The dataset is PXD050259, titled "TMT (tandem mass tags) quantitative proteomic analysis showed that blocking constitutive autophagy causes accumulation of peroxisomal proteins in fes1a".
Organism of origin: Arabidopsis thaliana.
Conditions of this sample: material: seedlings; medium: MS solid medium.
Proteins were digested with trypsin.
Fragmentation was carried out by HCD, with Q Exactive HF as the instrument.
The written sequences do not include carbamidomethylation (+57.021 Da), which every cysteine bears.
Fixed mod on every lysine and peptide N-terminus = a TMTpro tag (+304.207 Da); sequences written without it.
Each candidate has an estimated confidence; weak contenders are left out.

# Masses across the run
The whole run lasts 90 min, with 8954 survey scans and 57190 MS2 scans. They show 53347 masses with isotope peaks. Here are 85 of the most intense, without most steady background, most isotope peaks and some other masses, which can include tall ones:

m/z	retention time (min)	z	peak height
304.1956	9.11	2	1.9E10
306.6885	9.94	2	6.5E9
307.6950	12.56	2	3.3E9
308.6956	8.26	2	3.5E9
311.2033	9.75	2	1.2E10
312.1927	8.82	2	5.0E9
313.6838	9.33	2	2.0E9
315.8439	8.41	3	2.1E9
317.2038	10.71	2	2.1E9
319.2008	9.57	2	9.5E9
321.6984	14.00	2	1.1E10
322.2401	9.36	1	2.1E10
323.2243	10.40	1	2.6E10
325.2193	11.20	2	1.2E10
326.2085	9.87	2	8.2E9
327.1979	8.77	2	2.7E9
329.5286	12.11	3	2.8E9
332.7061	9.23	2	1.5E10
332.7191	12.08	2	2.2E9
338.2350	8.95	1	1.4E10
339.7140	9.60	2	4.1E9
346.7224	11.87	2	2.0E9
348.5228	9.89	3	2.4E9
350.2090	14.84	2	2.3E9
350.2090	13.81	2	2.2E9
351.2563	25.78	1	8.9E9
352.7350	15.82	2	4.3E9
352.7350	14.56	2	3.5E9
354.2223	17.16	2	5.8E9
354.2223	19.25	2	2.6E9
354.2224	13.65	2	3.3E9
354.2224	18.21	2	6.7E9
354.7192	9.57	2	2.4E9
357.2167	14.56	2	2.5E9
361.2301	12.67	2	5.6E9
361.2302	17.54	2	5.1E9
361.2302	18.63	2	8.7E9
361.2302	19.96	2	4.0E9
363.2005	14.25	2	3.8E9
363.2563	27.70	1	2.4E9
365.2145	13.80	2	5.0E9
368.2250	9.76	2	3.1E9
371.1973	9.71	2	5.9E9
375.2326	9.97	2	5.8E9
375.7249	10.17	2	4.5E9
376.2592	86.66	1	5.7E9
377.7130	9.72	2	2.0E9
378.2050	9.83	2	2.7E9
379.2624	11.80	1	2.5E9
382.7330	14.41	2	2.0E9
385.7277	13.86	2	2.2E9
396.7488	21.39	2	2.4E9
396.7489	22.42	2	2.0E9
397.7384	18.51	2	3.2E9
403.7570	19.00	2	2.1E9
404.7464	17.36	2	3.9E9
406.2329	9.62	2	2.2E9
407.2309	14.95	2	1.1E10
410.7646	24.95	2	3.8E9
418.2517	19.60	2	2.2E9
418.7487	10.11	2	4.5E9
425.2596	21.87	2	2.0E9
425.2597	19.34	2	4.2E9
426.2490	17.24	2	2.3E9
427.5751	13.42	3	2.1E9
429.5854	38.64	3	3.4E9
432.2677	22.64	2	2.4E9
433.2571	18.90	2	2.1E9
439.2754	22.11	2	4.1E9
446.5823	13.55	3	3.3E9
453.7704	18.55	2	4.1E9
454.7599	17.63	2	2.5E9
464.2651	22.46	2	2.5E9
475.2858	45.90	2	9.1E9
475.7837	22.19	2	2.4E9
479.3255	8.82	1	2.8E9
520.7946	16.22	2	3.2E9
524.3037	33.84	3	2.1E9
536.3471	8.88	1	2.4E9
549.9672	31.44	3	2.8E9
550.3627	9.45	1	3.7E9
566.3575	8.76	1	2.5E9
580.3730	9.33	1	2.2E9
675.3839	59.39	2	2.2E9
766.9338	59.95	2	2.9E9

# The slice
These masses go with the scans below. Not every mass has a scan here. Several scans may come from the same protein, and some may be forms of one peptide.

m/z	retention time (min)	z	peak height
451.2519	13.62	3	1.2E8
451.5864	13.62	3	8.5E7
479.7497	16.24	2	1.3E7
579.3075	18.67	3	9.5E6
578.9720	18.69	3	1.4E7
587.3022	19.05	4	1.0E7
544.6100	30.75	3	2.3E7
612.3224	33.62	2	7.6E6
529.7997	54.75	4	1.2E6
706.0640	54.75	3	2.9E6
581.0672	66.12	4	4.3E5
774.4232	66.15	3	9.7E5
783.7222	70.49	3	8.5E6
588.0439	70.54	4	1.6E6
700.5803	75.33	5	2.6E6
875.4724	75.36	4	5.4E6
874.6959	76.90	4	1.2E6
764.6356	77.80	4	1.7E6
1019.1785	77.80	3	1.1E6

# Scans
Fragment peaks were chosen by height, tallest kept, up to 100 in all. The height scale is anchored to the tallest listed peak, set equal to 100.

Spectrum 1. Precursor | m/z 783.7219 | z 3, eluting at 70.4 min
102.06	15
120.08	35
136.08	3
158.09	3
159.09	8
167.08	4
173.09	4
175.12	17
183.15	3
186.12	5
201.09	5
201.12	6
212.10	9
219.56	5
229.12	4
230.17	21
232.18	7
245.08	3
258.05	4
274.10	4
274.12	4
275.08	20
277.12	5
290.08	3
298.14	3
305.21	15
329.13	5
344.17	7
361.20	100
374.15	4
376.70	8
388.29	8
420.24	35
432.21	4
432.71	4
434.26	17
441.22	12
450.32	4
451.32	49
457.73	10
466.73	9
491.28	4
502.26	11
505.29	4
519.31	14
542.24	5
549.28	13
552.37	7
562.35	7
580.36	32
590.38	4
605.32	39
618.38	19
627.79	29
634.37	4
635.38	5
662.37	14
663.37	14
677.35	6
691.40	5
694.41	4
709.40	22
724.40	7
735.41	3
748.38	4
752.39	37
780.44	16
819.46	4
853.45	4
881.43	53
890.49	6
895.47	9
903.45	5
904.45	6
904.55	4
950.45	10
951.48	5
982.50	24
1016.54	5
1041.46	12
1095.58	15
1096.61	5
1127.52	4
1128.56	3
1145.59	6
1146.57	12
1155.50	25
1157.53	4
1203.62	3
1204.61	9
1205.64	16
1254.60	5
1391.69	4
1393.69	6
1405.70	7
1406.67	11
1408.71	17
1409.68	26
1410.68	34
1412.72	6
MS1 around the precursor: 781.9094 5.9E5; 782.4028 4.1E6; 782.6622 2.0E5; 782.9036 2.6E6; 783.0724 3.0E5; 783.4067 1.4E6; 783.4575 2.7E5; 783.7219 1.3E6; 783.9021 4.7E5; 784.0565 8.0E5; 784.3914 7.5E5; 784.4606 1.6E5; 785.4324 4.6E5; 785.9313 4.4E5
Peak annotations:
* 102.06 = immonium E
* 120.08 = immonium F
* 274.10 = internal SDA
* 305.21 = cleaved tag
* 374.15 = internal CNV
* 434.26 = b1
* 451.32 = y1
* 491.28 = b2
* 562.35 = y2-H2O
* 580.36 = y2
* 605.32 = b3
* 691.40 = y3-H2O
* 709.40 = y3
* 724.40 = a4
* 752.39 = b4
* 780.44 = y4
* 881.43 = b5
* 895.47 = y5
* 982.50 = y6
* 1041.46 = b6
* 1095.58 = y7
* 1155.50 = b7
Match: EGNFECNVLSDAEEK - 0.99
Source protein: BAG family molecular chaperone regulator 6 (BAG6, O82345)

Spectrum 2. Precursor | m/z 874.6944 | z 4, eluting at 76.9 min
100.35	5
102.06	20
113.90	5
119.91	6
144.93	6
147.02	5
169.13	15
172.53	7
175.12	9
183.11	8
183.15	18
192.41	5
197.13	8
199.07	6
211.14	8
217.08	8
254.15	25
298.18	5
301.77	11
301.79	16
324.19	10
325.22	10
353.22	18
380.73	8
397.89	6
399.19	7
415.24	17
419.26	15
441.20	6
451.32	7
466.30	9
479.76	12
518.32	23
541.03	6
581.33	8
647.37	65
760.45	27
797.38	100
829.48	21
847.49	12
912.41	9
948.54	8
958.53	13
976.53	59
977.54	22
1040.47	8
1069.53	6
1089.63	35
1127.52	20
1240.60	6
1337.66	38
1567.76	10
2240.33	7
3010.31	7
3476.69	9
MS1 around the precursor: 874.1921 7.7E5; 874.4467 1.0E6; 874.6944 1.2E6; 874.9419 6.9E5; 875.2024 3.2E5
Peak annotations:
* 102.06 = immonium E
* 169.13 = internal PV-CO
* 175.12 = y1
* 183.15 = internal LP-CO
* 197.13 = internal PV
* 199.07 = internal SE-H2O
* 211.14 = internal LP
* 217.08 = internal SE
* 254.15 = internal PVG
* 298.18 = internal PLS
* 353.22 = internal PVGV
* 399.19 = y7++
* 419.26 = b1
* 466.30 = internal PVGVI
* 518.32 = b2
* 581.33 = internal PVGVID
* 647.37 = b3
* 760.45 = b4
* 797.38 = y7
* 829.48 = b5-H2O
* 847.49 = b5
* 912.41 = y8
* 958.53 = b6-H2O
* 976.53 = b6
* 1040.47 = y9
* 1089.63 = b7
* 1240.60 = y11
* 1337.66 = y12
Match: NVELSELPVGVIDEETQPLSQDPSSSYTR via the M+2 peak - 0.90
Source protein: BAG family molecular chaperone regulator 6 (BAG6, O82345)

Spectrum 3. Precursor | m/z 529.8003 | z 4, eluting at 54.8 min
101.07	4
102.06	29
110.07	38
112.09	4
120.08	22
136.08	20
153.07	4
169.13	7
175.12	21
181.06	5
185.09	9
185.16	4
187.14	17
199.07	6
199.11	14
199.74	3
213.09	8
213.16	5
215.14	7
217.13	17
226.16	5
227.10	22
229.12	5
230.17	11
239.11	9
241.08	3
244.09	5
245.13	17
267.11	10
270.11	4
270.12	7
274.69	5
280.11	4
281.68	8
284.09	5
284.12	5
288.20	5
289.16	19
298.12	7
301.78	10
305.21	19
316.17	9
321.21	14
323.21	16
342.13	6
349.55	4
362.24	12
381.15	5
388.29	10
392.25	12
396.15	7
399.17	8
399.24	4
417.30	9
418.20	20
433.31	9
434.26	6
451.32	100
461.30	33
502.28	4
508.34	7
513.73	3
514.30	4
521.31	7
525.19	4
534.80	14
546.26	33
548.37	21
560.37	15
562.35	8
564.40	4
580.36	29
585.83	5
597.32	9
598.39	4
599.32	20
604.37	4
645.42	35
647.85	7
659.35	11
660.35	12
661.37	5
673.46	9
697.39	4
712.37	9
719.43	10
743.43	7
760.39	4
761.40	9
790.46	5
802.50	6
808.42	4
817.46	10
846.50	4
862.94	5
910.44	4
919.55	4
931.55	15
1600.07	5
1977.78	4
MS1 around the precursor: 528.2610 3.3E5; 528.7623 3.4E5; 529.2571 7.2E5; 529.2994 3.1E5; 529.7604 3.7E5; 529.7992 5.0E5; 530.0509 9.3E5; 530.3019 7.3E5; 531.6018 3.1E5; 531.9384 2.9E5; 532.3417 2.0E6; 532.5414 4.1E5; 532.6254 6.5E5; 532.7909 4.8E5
Peak annotations:
* 102.06 = immonium E
* 110.07 = immonium H
* 226.16 = y1++
* 281.68 = y2-H2O++
* 305.21 = cleaved tag
* 362.24 = b1
* 396.15 = internal EEH
* 433.31 = a2
* 451.32 = y1
* 461.30 = b2
* 525.19 = internal EEHE
* 534.80 = b7++
* 560.37 = b3
* 562.35 = y2-H2O
* 580.36 = y2
* 599.32 = b8++
* 647.85 = b9++
* 673.46 = b4
* 712.37 = b10++
* 802.50 = b5
* 919.55 = y5
Match: GVVIEEHEPEIEK - 0.99
Source protein: BAG family molecular chaperone regulator 6 (BAG6, O82345)

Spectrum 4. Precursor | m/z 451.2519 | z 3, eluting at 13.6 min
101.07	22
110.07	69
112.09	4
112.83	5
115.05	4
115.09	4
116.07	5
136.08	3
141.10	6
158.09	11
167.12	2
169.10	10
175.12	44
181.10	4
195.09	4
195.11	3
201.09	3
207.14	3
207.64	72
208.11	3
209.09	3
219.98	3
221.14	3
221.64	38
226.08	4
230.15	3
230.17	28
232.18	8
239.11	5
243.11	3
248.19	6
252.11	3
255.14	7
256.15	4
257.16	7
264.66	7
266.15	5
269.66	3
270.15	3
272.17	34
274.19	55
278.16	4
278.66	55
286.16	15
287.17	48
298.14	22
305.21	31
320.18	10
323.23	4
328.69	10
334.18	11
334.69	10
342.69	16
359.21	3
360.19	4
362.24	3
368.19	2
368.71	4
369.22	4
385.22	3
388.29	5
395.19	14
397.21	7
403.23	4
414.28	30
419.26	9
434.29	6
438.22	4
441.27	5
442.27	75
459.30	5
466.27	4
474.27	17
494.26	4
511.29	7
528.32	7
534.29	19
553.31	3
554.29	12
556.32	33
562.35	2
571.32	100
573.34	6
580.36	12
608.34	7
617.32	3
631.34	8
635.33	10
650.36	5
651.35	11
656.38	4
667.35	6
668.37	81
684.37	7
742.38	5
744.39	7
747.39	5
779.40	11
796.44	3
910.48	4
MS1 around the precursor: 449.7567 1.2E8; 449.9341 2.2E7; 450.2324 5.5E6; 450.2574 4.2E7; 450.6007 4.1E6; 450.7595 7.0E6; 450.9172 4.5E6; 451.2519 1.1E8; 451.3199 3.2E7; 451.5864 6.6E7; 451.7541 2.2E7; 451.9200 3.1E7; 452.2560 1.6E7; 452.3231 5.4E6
Peak annotations:
* 101.07 = immonium Q
* 110.07 = immonium H
* 112.09 = immonium R-NH3
* 141.10 = internal PA-CO
* 158.09 = y1-NH3
* 167.12 = internal PP-CO
* 169.10 = internal PA
* 175.12 = y1
* 195.11 = internal PP
* 201.09 = internal AE
* 221.64 = b1++
* 243.11 = internal NQ
* 257.16 = y2-NH3
* 266.15 = y7+++
* 269.66 = b2-H2O++
* 270.15 = b2-NH3++
* 274.19 = y2
* 278.66 = b2++
* 286.16 = y5++
* 298.14 = internal PAE
* 305.21 = cleaved tag
* 334.18 = b3-NH3++
* 334.69 = y6++
* 342.69 = b3++
* 385.22 = y3-H2O
* 395.19 = internal PPAE
* 397.21 = internal PAEV
* 403.23 = y3
* 414.28 = a1
* 442.27 = b1
* 474.27 = y4
* 494.26 = internal PPAEV
* 528.32 = a2
* 553.31 = y5-H2O
* 554.29 = y5-NH3
* 556.32 = b2
* 571.32 = y5
* 650.36 = y6-H2O
* 651.35 = y6-NH3
* 656.38 = a3
* 667.35 = b3-NH3
* 668.37 = y6
* 684.37 = b3
* 779.40 = y7-NH3
* 796.44 = y7
* 910.48 = y8
Match: HNQPPAEVR - 0.99
Source protein: BAG family molecular chaperone regulator 6 (BAG6, O82345)

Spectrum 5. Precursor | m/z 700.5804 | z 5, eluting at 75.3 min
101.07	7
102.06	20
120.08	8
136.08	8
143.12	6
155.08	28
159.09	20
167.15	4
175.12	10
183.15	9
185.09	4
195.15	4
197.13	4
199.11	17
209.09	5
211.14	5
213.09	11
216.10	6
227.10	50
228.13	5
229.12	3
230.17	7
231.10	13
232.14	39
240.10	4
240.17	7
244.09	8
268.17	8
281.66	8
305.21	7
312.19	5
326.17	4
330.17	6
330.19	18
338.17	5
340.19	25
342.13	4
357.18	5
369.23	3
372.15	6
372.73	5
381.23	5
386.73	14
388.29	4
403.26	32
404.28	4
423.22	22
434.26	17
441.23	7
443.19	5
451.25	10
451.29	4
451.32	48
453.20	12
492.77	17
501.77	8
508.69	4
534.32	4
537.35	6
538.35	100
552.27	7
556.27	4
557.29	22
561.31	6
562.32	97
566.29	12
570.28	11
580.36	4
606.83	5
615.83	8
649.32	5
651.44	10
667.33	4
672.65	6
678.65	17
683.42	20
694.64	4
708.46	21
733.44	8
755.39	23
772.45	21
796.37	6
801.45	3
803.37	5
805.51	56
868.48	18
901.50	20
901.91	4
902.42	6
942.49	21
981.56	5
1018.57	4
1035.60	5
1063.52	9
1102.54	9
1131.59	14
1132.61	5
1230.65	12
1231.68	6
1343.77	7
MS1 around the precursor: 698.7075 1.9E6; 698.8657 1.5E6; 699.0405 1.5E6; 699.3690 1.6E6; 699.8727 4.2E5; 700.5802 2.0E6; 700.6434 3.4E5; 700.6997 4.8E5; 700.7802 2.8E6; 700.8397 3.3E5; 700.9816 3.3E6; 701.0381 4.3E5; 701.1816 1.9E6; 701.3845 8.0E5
Peak annotations:
* 101.07 = immonium Q
* 102.06 = immonium E
* 268.17 = internal PGI
* 305.21 = cleaved tag
* 330.17 = internal TEV
* 340.19 = internal PLE
* 357.18 = internal LNE
* 372.15 = internal NEQ
* 403.26 = y5++
* 434.26 = b1
* 441.23 = internal PLET
* 443.19 = internal NEQA
* 451.32 = y1
* 453.20 = internal PEPE
* 534.32 = a2
* 538.35 = y2
* 562.32 = b2
* 570.28 = internal PLETE
* 651.44 = y3
* 667.33 = internal PEPEIT
* 708.46 = y4
* 772.45 = b4
* 805.51 = y5
* 901.50 = b5
* 1018.57 = y7-NH3
* 1035.60 = y7
* 1131.59 = b7
* 1230.65 = b8
Match: EQPLETEVILNEQAPEPEITEPGISK - 0.90
Source protein: BAG family molecular chaperone regulator 6 (BAG6, O82345)

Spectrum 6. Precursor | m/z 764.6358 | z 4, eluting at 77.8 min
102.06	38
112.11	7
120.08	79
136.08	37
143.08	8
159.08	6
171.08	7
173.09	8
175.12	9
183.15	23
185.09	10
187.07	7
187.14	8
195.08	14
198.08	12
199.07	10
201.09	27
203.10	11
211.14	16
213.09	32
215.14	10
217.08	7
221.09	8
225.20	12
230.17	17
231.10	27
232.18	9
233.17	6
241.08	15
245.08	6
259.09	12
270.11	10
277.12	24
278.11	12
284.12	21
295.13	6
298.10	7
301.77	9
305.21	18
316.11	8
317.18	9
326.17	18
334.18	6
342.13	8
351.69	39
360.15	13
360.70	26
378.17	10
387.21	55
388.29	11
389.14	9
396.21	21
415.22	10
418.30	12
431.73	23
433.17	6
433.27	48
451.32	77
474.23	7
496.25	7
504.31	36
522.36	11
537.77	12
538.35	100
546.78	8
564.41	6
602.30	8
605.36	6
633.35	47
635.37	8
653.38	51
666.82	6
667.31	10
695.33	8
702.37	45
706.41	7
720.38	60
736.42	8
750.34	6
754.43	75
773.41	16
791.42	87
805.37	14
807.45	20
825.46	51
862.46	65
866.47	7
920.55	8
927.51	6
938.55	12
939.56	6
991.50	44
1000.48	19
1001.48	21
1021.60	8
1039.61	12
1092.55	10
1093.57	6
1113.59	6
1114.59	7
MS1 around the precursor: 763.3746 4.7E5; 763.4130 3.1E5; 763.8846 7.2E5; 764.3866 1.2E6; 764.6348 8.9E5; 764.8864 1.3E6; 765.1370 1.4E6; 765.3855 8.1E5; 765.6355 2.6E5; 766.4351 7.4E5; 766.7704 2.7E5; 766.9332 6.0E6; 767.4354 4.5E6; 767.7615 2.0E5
Peak annotations:
* 102.06 = immonium E
* 120.08 = immonium F
* 136.08 = immonium Y
* 143.08 = internal AA
* 159.08 = internal SA
* 173.09 = internal AT
* 187.07 = internal EG
* 187.14 = internal TL-CO
* 199.07 = internal ES-H2O
* 201.09 = internal AE
* 203.10 = internal ET-CO
* 213.09 = internal ET-H2O
* 215.14 = internal TL
* 217.08 = internal ES
* 221.09 = internal GY
* 231.10 = internal ET
* 241.08 = internal EE-H2O
* 259.09 = internal EE
* 277.12 = internal FE
* 278.11 = internal GYG
* 298.10 = internal EEG-H2O
* 305.21 = cleaved tag
* 316.11 = internal EEG
* 334.18 = internal YGL
* 360.15 = internal FET-H2O
* 378.17 = internal FET
* 415.22 = internal ETLA
* 433.27 = b1
* 451.32 = y1
* 504.31 = b2
* 538.35 = y2
* 605.36 = a3
* 633.35 = b3
* 635.37 = y3-H2O
* 653.38 = y3
* 702.37 = b4-H2O
* 720.38 = b4
* 736.42 = y4-H2O
* 754.43 = y4
* 773.41 = b5-H2O
* 791.42 = b5
* 807.45 = y5-H2O
* 825.46 = y5
* 862.46 = b6
* 938.55 = y6
* 991.50 = b7
* 1092.55 = b8
Match: QAESAAETEEGYGLFETLATDSK - 0.99
Source protein: BAG family molecular chaperone regulator 6 (BAG6, O82345)

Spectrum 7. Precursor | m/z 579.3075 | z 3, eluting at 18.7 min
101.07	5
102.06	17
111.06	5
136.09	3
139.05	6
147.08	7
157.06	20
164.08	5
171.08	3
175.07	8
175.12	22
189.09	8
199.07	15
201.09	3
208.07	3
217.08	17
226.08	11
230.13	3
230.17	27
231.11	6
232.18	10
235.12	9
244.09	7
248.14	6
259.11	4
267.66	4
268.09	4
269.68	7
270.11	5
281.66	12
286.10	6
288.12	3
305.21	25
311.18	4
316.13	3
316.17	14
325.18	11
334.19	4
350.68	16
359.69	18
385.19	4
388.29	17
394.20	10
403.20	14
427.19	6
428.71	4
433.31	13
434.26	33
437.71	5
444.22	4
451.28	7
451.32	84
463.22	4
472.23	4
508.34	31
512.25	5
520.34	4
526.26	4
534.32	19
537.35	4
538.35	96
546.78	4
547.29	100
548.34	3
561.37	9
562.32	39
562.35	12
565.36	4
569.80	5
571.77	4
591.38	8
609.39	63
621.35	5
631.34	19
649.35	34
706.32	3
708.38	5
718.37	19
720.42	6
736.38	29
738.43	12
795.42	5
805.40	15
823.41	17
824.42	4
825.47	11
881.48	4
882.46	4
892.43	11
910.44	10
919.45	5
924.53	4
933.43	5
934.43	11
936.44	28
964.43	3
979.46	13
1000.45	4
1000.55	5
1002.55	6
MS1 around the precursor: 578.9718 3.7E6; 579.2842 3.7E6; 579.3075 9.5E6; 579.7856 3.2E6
Peak annotations:
* 101.07 = immonium Q
* 102.06 = immonium E
* 147.08 = internal SS-CO
* 157.06 = internal SS-H2O
* 175.07 = internal SS
* 189.09 = internal SE-CO
* 199.07 = internal SE-H2O
* 201.09 = internal EA
* 217.08 = internal SE
* 269.68 = y2++
* 270.11 = internal SEA-H2O
* 288.12 = internal SEA
* 305.21 = cleaved tag
* 433.31 = y1-H2O
* 434.26 = b1
* 451.32 = y1
* 520.34 = y2-H2O
* 534.32 = a2
* 538.35 = y2
* 562.32 = b2
* 591.38 = y3-H2O
* 609.39 = y3
* 621.35 = a3
* 631.34 = b3-H2O
* 649.35 = b3
* 708.38 = a4
* 718.37 = b4-H2O
* 720.42 = y4-H2O
* 736.38 = b4
* 738.43 = y4
* 795.42 = a5
* 805.40 = b5-H2O
* 823.41 = b5
* 825.47 = y5
* 892.43 = b6-H2O
* 910.44 = b6
* 979.46 = b7-H2O
Match: EQSSSSSEASK via the M+1 peak - 0.99
Source protein: BAG family molecular chaperone regulator 6 (BAG6, O82345)

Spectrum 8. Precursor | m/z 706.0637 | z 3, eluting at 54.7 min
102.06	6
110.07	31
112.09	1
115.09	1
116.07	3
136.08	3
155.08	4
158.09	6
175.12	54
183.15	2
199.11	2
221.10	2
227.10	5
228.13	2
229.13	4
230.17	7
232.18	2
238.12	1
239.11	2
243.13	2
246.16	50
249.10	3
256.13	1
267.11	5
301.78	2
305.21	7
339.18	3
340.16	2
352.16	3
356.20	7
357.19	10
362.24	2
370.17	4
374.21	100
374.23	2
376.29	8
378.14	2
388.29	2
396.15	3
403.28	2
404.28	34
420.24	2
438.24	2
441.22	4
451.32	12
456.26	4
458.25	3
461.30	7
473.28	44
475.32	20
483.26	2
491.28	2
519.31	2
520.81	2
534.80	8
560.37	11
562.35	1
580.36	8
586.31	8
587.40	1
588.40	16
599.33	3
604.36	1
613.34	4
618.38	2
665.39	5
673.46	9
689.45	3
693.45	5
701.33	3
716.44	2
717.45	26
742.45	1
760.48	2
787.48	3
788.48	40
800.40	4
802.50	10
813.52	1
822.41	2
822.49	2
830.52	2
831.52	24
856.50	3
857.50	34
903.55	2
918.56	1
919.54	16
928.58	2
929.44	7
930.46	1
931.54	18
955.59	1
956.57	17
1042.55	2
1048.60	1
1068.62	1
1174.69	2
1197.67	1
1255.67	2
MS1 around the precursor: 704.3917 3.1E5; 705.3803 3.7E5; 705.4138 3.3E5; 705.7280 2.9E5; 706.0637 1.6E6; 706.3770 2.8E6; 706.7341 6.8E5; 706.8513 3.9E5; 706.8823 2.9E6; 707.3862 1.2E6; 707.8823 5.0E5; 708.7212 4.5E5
Same neutral mass as scan 3, in a different charge state and at about the same time. The peaks in common include that scan's b3, b4, b5, b7++, b8++, y1, y2 and y5.
Peak annotations:
* 102.06 = immonium E
* 110.07 = immonium H
* 305.21 = cleaved tag
* 362.24 = b1
* 451.32 = y1
* 461.30 = b2
* 534.80 = b7++
* 560.37 = b3
* 562.35 = y2-H2O
* 580.36 = y2
* 599.33 = b8++
* 673.46 = b4
* 693.45 = y3
* 802.50 = b5
* 822.49 = y4
* 903.55 = a6
* 919.54 = y5
* 931.54 = b6
Match: GVVIEEHEPEIEK - 0.99
Source protein: BAG family molecular chaperone regulator 6 (BAG6, O82345)

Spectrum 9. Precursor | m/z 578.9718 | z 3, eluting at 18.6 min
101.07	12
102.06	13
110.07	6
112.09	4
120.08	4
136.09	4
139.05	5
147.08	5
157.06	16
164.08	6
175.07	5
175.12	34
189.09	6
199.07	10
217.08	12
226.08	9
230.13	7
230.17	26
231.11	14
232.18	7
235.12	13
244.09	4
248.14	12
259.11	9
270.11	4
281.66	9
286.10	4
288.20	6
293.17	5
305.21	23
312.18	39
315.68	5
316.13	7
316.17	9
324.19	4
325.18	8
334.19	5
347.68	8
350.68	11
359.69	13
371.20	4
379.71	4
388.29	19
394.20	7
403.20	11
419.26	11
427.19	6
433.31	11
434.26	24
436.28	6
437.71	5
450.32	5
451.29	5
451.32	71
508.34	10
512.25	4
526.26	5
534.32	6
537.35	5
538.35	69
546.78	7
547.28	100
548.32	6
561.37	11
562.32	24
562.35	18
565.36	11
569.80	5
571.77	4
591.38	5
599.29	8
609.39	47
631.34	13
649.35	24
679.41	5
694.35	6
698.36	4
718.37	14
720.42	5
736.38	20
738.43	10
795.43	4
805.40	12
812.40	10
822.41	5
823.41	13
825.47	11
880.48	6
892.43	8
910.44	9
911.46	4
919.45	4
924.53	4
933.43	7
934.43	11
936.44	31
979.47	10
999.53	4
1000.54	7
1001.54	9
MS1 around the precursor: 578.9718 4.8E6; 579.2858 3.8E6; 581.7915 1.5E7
Peak annotations:
* 101.07 = immonium Q
* 102.06 = immonium E
* 305.21 = cleaved tag
* 433.31 = y1-H2O
* 434.26 = b1
* 451.32 = y1
* 534.32 = a2
* 538.35 = y2
* 562.32 = b2
* 591.38 = y3-H2O
* 609.39 = y3
* 631.34 = b3-H2O
* 649.35 = b3
* 718.37 = b4-H2O
* 720.42 = y4-H2O
* 736.38 = b4
* 738.43 = y4
* 805.40 = b5-H2O
* 823.41 = b5
* 825.47 = y5
* 892.43 = b6-H2O
* 910.44 = b6
* 979.47 = b7-H2O
* 999.53 = y7
Match: EQSSSSSEASK - 0.99
Source protein: BAG family molecular chaperone regulator 6 (BAG6, O82345)
Looks chimeric with: NQM(ox)QVNVTADHR (3+, m/z 578.30): y1 175.12, y2 312.18, y5 599.29, b3 694.35, y6 698.36, y7 812.40, b4 822.41, y8 911.46

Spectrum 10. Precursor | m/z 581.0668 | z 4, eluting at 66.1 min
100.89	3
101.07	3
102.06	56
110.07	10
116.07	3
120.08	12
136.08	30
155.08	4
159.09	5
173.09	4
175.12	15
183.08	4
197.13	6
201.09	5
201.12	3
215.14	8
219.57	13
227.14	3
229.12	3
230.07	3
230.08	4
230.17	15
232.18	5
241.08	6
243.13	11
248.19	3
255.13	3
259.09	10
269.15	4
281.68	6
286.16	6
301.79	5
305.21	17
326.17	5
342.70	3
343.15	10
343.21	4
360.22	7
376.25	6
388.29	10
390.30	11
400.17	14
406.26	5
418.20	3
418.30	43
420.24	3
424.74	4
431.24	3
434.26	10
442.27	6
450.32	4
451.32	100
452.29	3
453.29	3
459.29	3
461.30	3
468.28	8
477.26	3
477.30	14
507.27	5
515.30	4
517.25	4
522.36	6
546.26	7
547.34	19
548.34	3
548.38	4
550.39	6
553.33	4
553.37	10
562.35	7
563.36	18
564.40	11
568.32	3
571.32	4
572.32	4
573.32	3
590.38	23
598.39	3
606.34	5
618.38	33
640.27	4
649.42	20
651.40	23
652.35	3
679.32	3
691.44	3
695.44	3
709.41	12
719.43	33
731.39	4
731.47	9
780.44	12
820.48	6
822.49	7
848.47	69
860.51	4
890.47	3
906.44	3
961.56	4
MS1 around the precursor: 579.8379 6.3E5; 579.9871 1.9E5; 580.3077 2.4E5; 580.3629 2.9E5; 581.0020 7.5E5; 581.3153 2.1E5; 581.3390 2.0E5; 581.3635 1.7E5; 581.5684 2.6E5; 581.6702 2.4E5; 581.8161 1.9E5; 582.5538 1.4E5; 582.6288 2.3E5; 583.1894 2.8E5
Peak annotations:
* 101.07 = immonium Q
* 102.06 = immonium E
* 110.07 = immonium H
* 281.68 = y2-H2O++
* 305.21 = cleaved tag
* 390.30 = a1
* 418.30 = b1
* 451.32 = y1
* 547.34 = b2
* 562.35 = y2-H2O
* 590.38 = a3
* 618.38 = b3
* 652.35 = y8++
* 709.41 = y3
* 731.39 = y10++
* 731.47 = b4
* 822.49 = y4
* 860.51 = b5
Match: IEALEASTDQHIEEK - 0.99
Source protein: BAG family molecular chaperone regulator 6 (BAG6, O82345)

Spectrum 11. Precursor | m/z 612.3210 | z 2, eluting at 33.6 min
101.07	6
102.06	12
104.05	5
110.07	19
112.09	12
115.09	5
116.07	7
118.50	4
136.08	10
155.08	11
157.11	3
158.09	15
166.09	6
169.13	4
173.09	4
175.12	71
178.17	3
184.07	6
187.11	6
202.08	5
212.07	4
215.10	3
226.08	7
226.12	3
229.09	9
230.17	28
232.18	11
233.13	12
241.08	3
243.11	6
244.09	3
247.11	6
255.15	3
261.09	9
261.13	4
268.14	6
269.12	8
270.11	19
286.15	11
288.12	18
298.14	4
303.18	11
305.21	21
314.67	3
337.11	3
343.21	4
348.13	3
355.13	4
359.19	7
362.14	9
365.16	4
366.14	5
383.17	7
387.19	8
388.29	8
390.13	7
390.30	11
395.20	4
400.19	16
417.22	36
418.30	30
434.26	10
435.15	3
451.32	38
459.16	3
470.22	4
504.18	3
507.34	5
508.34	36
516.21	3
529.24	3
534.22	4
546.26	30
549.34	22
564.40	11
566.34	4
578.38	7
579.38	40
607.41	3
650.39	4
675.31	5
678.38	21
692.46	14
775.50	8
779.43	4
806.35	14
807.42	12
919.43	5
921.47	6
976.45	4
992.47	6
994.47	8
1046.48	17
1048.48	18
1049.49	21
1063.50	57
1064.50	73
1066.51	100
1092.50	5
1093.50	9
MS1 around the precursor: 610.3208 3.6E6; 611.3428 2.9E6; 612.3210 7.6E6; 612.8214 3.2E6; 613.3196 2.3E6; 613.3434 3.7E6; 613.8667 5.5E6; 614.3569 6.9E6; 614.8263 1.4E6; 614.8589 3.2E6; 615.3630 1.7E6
Peak annotations:
* 101.07 = immonium Q
* 102.06 = immonium E
* 104.05 = immonium M
* 112.09 = immonium R-NH3
* 157.11 = y1-H2O
* 158.09 = y1-NH3
* 175.12 = y1
* 286.15 = y2-NH3
* 303.18 = y2
* 305.21 = cleaved tag
* 390.13 = internal MEE
* 390.30 = a1
* 400.19 = y3-NH3
* 417.22 = y3
* 418.30 = b1
* 504.18 = internal MEEN
* 529.24 = y4-NH3
* 546.26 = y4
* 549.34 = b2
* 650.39 = a3
* 675.31 = y5
* 678.38 = b3
* 779.43 = a4
* 806.35 = y6
* 807.42 = b4
* 921.47 = b5
Match: LMEENQR - 0.99
Source protein: BAG family molecular chaperone regulator 6 (BAG6, O82345)

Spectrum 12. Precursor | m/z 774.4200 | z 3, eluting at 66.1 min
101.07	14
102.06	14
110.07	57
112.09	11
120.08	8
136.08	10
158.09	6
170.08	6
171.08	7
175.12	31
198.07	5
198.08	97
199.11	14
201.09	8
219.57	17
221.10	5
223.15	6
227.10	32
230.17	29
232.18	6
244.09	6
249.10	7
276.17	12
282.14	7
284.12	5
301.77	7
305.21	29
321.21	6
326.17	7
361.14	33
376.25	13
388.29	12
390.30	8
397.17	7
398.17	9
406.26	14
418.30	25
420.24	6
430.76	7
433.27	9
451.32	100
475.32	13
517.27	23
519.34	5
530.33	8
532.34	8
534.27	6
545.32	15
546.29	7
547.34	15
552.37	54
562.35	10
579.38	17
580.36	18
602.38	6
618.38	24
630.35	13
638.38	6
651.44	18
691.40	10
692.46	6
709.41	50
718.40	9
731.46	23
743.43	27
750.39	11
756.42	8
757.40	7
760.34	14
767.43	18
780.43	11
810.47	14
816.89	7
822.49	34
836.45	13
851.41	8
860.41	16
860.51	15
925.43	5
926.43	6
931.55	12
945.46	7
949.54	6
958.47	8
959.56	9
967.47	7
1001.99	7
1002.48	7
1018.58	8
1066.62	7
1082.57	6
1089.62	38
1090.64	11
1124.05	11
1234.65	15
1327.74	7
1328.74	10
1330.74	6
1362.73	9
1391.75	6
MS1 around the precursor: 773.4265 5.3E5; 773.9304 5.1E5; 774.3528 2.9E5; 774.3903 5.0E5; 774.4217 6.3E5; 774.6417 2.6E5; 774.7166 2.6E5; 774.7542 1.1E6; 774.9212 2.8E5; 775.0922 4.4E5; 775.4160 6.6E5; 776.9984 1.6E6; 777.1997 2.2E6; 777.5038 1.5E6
The same neutral mass as scan 10, at another charge and at about the same time. Recurring here: that scan's b1, b2, b3, b4, b5, y1, y3 and y4.
Peak annotations:
* 101.07 = immonium Q
* 102.06 = immonium E
* 110.07 = immonium H
* 305.21 = cleaved tag
* 390.30 = a1
* 418.30 = b1
* 451.32 = y1
* 519.34 = a2
* 547.34 = b2
* 562.35 = y2-H2O
* 580.36 = y2
* 618.38 = b3
* 691.40 = y3-H2O
* 709.41 = y3
* 731.46 = b4
* 750.39 = b11++
* 822.49 = y4
* 860.51 = b5
* 931.55 = b6
* 959.56 = y5
* 1018.58 = b7
* 1234.65 = b9
Match: IEALEASTDQHIEEK - 0.99
Source protein: BAG family molecular chaperone regulator 6 (BAG6, O82345)

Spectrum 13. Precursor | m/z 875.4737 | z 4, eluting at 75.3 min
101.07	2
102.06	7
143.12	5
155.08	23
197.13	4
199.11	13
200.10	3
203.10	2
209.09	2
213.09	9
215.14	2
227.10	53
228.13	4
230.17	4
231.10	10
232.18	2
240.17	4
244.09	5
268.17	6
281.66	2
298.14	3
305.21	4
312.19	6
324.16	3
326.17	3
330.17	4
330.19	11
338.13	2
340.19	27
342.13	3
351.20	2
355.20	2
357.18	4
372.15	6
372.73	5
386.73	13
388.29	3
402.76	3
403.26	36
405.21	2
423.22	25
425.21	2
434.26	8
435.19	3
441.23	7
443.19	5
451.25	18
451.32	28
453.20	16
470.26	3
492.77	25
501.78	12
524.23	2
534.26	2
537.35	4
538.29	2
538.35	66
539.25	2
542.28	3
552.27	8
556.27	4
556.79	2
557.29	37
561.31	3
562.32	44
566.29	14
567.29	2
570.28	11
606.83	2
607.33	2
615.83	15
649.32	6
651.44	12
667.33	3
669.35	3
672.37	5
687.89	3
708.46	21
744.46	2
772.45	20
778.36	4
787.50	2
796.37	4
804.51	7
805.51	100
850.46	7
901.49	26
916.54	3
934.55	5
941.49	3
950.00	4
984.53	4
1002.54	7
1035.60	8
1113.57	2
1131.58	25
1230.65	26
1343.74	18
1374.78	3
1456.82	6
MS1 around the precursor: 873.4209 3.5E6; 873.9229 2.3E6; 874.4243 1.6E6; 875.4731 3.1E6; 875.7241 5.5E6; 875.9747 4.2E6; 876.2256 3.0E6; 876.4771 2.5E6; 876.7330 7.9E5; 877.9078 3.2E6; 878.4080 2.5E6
The same neutral mass as scan 5, in a different charge state and at about the same time. The peaks in common include that scan's b8, y1, y2, y3, y4, y5, y5++ and y7.
Peak annotations:
* 101.07 = immonium Q
* 102.06 = immonium E
* 155.08 = internal PG
* 197.13 = internal IT-H2O
* 199.11 = internal PE-CO
* 200.10 = internal QA
* 203.10 = internal ET-CO
* 209.09 = internal PE-H2O
* 213.09 = internal ET-H2O
* 215.14 = internal IT
* 227.10 = internal PE
* 228.13 = internal LN
* 231.10 = internal ET
* 244.09 = internal NE
* 268.17 = internal PGI
* 298.14 = internal APE
* 305.21 = cleaved tag
* 324.16 = internal PEP
* 330.17 = internal TEV
* 340.19 = internal PLE
* 355.20 = internal PGIS
* 357.18 = internal LNE
* 372.15 = internal NEQ
* 403.26 = y5++
* 434.26 = b1
* 441.23 = internal PLET
* 443.19 = internal NEQA
* 451.32 = y1
* 453.20 = internal PEPE
* 470.26 = internal ILNE
* 538.35 = y2
* 562.32 = b2
* 570.28 = internal PLETE
* 651.44 = y3
* 667.33 = internal PEPEIT
* 687.89 = y10++
* 708.46 = y4
* 744.46 = a4
* 772.45 = b4
* 787.50 = y5-H2O
* 805.51 = y5
* 901.49 = b5
* 916.54 = y6-H2O
* 934.55 = y6
* 984.53 = b6-H2O
* 1002.54 = b6
* 1035.60 = y7
* 1113.57 = b7-H2O
* 1131.58 = b7
* 1230.65 = b8
* 1343.74 = b9
* 1374.78 = y10
* 1456.82 = b10
Match: EQPLETEVILNEQAPEPEITEPGISK - 0.99
Source protein: BAG family molecular chaperone regulator 6 (BAG6, O82345)

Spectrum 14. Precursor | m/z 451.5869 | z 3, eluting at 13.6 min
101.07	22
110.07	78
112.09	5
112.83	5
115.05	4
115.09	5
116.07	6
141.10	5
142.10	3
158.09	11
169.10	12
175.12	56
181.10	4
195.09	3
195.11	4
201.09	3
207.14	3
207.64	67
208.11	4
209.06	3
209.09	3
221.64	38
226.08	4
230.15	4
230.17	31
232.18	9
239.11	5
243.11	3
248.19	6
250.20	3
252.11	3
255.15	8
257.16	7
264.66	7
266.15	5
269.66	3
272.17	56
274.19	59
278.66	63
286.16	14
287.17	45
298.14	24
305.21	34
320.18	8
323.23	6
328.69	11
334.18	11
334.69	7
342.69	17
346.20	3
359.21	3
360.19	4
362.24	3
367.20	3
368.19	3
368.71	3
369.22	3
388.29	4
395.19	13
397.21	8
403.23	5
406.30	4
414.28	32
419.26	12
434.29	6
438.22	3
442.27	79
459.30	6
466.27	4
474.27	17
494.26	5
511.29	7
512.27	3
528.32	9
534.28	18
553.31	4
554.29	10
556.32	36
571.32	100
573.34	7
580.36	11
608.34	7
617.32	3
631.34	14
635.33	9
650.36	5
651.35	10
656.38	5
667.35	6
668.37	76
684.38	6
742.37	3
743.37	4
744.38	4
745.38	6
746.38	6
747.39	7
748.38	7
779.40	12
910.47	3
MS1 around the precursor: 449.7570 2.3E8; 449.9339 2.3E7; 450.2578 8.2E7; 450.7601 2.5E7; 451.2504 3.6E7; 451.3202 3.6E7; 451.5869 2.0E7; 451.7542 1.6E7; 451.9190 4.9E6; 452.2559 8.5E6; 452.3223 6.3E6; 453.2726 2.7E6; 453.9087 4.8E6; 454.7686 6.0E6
Peak annotations:
* 101.07 = immonium Q
* 110.07 = immonium H
* 112.09 = immonium R-NH3
* 141.10 = internal PA-CO
* 158.09 = y1-NH3
* 169.10 = internal PA
* 175.12 = y1
* 195.11 = internal PP
* 201.09 = internal AE
* 221.64 = b1++
* 243.11 = internal NQ
* 257.16 = y2-NH3
* 266.15 = y7+++
* 269.66 = b2-H2O++
* 274.19 = y2
* 278.66 = b2++
* 286.16 = y5++
* 298.14 = internal PAE
* 305.21 = cleaved tag
* 334.18 = b3-NH3++
* 334.69 = y6++
* 342.69 = b3++
* 395.19 = internal PPAE
* 397.21 = internal PAEV
* 403.23 = y3
* 414.28 = a1
* 442.27 = b1
* 474.27 = y4
* 494.26 = internal PPAEV
* 528.32 = a2
* 553.31 = y5-H2O
* 554.29 = y5-NH3
* 556.32 = b2
* 571.32 = y5
* 650.36 = y6-H2O
* 651.35 = y6-NH3
* 656.38 = a3
* 667.35 = b3-NH3
* 668.37 = y6
* 684.38 = b3
* 779.40 = y7-NH3
* 910.47 = y8
Match: HNQPPAEVR via the M+1 peak - 0.99
Source protein: BAG family molecular chaperone regulator 6 (BAG6, O82345)

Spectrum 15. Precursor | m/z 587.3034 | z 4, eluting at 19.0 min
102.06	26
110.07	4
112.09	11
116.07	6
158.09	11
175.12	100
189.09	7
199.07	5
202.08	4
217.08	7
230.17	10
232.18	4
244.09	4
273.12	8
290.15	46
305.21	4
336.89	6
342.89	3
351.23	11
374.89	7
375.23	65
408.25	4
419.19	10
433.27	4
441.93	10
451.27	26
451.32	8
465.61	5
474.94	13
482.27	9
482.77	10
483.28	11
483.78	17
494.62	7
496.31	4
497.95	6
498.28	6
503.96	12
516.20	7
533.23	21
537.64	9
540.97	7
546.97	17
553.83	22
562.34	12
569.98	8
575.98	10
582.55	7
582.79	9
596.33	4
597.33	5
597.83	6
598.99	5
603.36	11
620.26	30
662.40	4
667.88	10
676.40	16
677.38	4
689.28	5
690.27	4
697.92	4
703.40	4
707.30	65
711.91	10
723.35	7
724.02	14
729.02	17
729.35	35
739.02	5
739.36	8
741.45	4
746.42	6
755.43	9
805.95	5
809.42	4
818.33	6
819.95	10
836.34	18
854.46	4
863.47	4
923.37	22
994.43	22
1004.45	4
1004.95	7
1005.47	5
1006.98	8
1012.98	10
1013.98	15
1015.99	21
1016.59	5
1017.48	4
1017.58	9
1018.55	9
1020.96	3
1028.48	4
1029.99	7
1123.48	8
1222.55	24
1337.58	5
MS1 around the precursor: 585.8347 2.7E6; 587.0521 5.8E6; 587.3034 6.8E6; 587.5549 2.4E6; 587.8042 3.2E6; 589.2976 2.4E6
Peak annotations:
* 102.06 = immonium E
* 112.09 = immonium R-NH3
* 158.09 = y1-NH3
* 175.12 = y1
* 189.09 = internal SE-CO
* 199.07 = internal SE-H2O
* 202.08 = internal SN
* 217.08 = internal SE
* 244.09 = internal NE
* 273.12 = y2-NH3
* 290.15 = y2
* 305.21 = cleaved tag
* 336.89 = b3+++
* 375.23 = b4+++
* 408.25 = b5+++
* 419.19 = y3
* 451.27 = b6+++
* 474.94 = b7+++
* 496.31 = b3-NH3++
* 503.96 = b8+++
* 516.20 = y4-NH3
* 533.23 = y4
* 546.97 = b9+++
* 553.83 = b4-NH3++
* 562.34 = b4++
* 575.98 = b10+++
* 582.55 = p-H2O++++
* 582.79 = p-NH3++++
* 603.36 = b5-NH3++
* 620.26 = y5
* 667.88 = b6-NH3++
* 676.40 = b6++
* 689.28 = y6-H2O
* 690.27 = y6-NH3
* 703.40 = b7-NH3++
* 707.30 = y6
* 711.91 = b7++
* 746.42 = b8-H2O++
* 755.43 = b8++
* 818.33 = y7-H2O
* 819.95 = b9++
* 836.34 = y7
* 854.46 = b10-H2O++
* 863.47 = b10++
* 923.37 = y8
Match: KRDDVEASESSNEDR via the M+1 peak - 0.99
Source protein: BAG family molecular chaperone regulator 6 (BAG6, O82345)

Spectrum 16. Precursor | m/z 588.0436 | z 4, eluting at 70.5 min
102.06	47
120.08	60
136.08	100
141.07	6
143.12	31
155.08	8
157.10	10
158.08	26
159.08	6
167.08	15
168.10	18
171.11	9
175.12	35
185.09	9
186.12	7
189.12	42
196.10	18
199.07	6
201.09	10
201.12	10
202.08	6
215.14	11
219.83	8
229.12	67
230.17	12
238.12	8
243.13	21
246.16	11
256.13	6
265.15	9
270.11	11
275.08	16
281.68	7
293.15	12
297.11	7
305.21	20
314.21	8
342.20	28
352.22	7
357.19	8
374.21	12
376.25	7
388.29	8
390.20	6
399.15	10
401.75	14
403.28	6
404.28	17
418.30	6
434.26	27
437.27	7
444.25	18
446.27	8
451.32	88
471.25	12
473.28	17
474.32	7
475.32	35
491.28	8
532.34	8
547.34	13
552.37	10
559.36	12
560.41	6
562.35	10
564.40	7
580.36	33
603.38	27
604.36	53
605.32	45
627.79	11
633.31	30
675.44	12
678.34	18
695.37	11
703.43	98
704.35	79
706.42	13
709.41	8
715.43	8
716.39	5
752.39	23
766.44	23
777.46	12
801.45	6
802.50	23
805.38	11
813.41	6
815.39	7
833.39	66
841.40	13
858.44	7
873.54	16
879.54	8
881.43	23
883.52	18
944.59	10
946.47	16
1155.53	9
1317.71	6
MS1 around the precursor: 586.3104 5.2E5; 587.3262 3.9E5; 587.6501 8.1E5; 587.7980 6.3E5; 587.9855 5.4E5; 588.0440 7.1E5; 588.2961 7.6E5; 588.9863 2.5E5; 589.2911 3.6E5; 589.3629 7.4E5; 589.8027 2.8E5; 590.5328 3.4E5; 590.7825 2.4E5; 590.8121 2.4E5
The same neutral mass as scan 1, at another charge and at about the same time. Shared peaks include scan 1's b1, b2, b3, b4, b5, y1, y2 and y3.
Peak annotations:
* 102.06 = immonium E
* 120.08 = immonium F
* 281.68 = y2-H2O++
* 305.21 = cleaved tag
* 434.26 = b1
* 451.32 = y1
* 491.28 = b2
* 562.35 = y2-H2O
* 580.36 = y2
* 605.32 = b3
* 709.41 = y3
* 752.39 = b4
* 881.43 = b5
Match: EGNFECNVLSDAEEK - 0.99
Source protein: BAG family molecular chaperone regulator 6 (BAG6, O82345)

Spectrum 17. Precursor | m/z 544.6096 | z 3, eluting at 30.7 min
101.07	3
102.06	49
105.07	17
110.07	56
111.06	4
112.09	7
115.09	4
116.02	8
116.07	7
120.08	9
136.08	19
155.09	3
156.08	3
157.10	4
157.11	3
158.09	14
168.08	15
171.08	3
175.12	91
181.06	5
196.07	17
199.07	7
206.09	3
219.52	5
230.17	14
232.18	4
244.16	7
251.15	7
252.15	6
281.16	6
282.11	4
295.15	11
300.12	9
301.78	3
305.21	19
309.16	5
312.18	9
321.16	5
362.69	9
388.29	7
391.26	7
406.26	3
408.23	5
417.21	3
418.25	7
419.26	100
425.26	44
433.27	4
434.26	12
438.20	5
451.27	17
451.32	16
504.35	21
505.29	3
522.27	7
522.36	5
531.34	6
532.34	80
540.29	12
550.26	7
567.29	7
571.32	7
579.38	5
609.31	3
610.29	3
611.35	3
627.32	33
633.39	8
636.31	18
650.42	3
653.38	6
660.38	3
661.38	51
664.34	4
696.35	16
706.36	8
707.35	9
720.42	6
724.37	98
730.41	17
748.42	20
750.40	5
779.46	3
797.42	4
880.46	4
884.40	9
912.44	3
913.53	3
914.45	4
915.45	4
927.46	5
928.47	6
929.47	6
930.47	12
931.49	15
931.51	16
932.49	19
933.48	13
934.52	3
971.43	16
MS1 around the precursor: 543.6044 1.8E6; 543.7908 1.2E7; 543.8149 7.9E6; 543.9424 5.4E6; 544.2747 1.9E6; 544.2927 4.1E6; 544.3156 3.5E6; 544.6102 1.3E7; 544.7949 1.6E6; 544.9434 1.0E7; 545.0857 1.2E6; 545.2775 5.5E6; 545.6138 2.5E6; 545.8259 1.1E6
Peak annotations:
* 102.06 = immonium E
* 110.07 = immonium H
* 112.09 = immonium R-NH3
* 157.11 = y1-H2O
* 158.09 = y1-NH3
* 175.12 = y1
* 251.15 = internal LH
* 282.11 = internal PSD-H2O
* 295.15 = y2-NH3
* 300.12 = internal PSD
* 305.21 = cleaved tag
* 312.18 = y2
* 362.69 = y6++
* 391.26 = a1
* 408.23 = y3-NH3
* 419.26 = b1
* 425.26 = y3
* 504.35 = a2
* 532.34 = b2
* 540.29 = y4
* 550.26 = internal PSDLH
* 609.31 = y5-H2O
* 610.29 = y5-NH3
* 627.32 = y5
* 633.39 = a3
* 661.38 = b3
* 706.36 = y6-H2O
* 707.35 = y6-NH3
* 720.42 = a4
* 724.37 = y6
* 730.41 = b4-H2O
* 748.42 = b4
* 884.40 = y7
* 971.43 = y8
Match: NLESCPSDLHR - 0.50 or NLESCPSDIHR - 0.50
Mass alone cannot separate the I and L versions.
Source protein: BAG family molecular chaperone regulator 6 (BAG6, O82345)

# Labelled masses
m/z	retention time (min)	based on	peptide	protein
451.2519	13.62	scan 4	HNQPPAEVR	BAG6
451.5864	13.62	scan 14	HNQPPAEVR via the M+1 peak	BAG6
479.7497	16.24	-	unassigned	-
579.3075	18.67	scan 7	EQSSSSSEASK via the M+1 peak	BAG6
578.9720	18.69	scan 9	EQSSSSSEASK	BAG6
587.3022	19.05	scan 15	KRDDVEASESSNEDR via the M+1 peak	BAG6
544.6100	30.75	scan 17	NLESCPSDLHR (I or L uncertain)	BAG6
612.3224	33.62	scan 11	LMEENQR	BAG6
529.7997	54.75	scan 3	GVVIEEHEPEIEK	BAG6
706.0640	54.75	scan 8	GVVIEEHEPEIEK	BAG6
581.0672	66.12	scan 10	IEALEASTDQHIEEK	BAG6
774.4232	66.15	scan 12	IEALEASTDQHIEEK	BAG6
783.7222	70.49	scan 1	EGNFECNVLSDAEEK	BAG6
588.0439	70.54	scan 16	EGNFECNVLSDAEEK	BAG6
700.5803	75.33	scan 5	EQPLETEVILNEQAPEPEITEPGISK	BAG6
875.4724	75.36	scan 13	EQPLETEVILNEQAPEPEITEPGISK	BAG6
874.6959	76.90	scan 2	NVELSELPVGVIDEETQPLSQDPSSSYTR via the M+2 peak	BAG6
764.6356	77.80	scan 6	QAESAAETEEGYGLFETLATDSK	BAG6
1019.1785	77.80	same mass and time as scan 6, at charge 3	QAESAAETEEGYGLFETLATDSK	BAG6

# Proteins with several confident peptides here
- Scans 1, 2, 3, 4, 5, 6, 7, 8, 9, 10, 11, 12, 13, 14, 15, 16 and 17: 11 peptides of BAG family molecular chaperone regulator 6 (BAG6, O82345). These scans cover residues 124-136, 174-182, 271-285, 357-367, 379-393, 442-452, 610-624, 740-762, 869-897, 949-974 and 979-985 of its 1043 residues.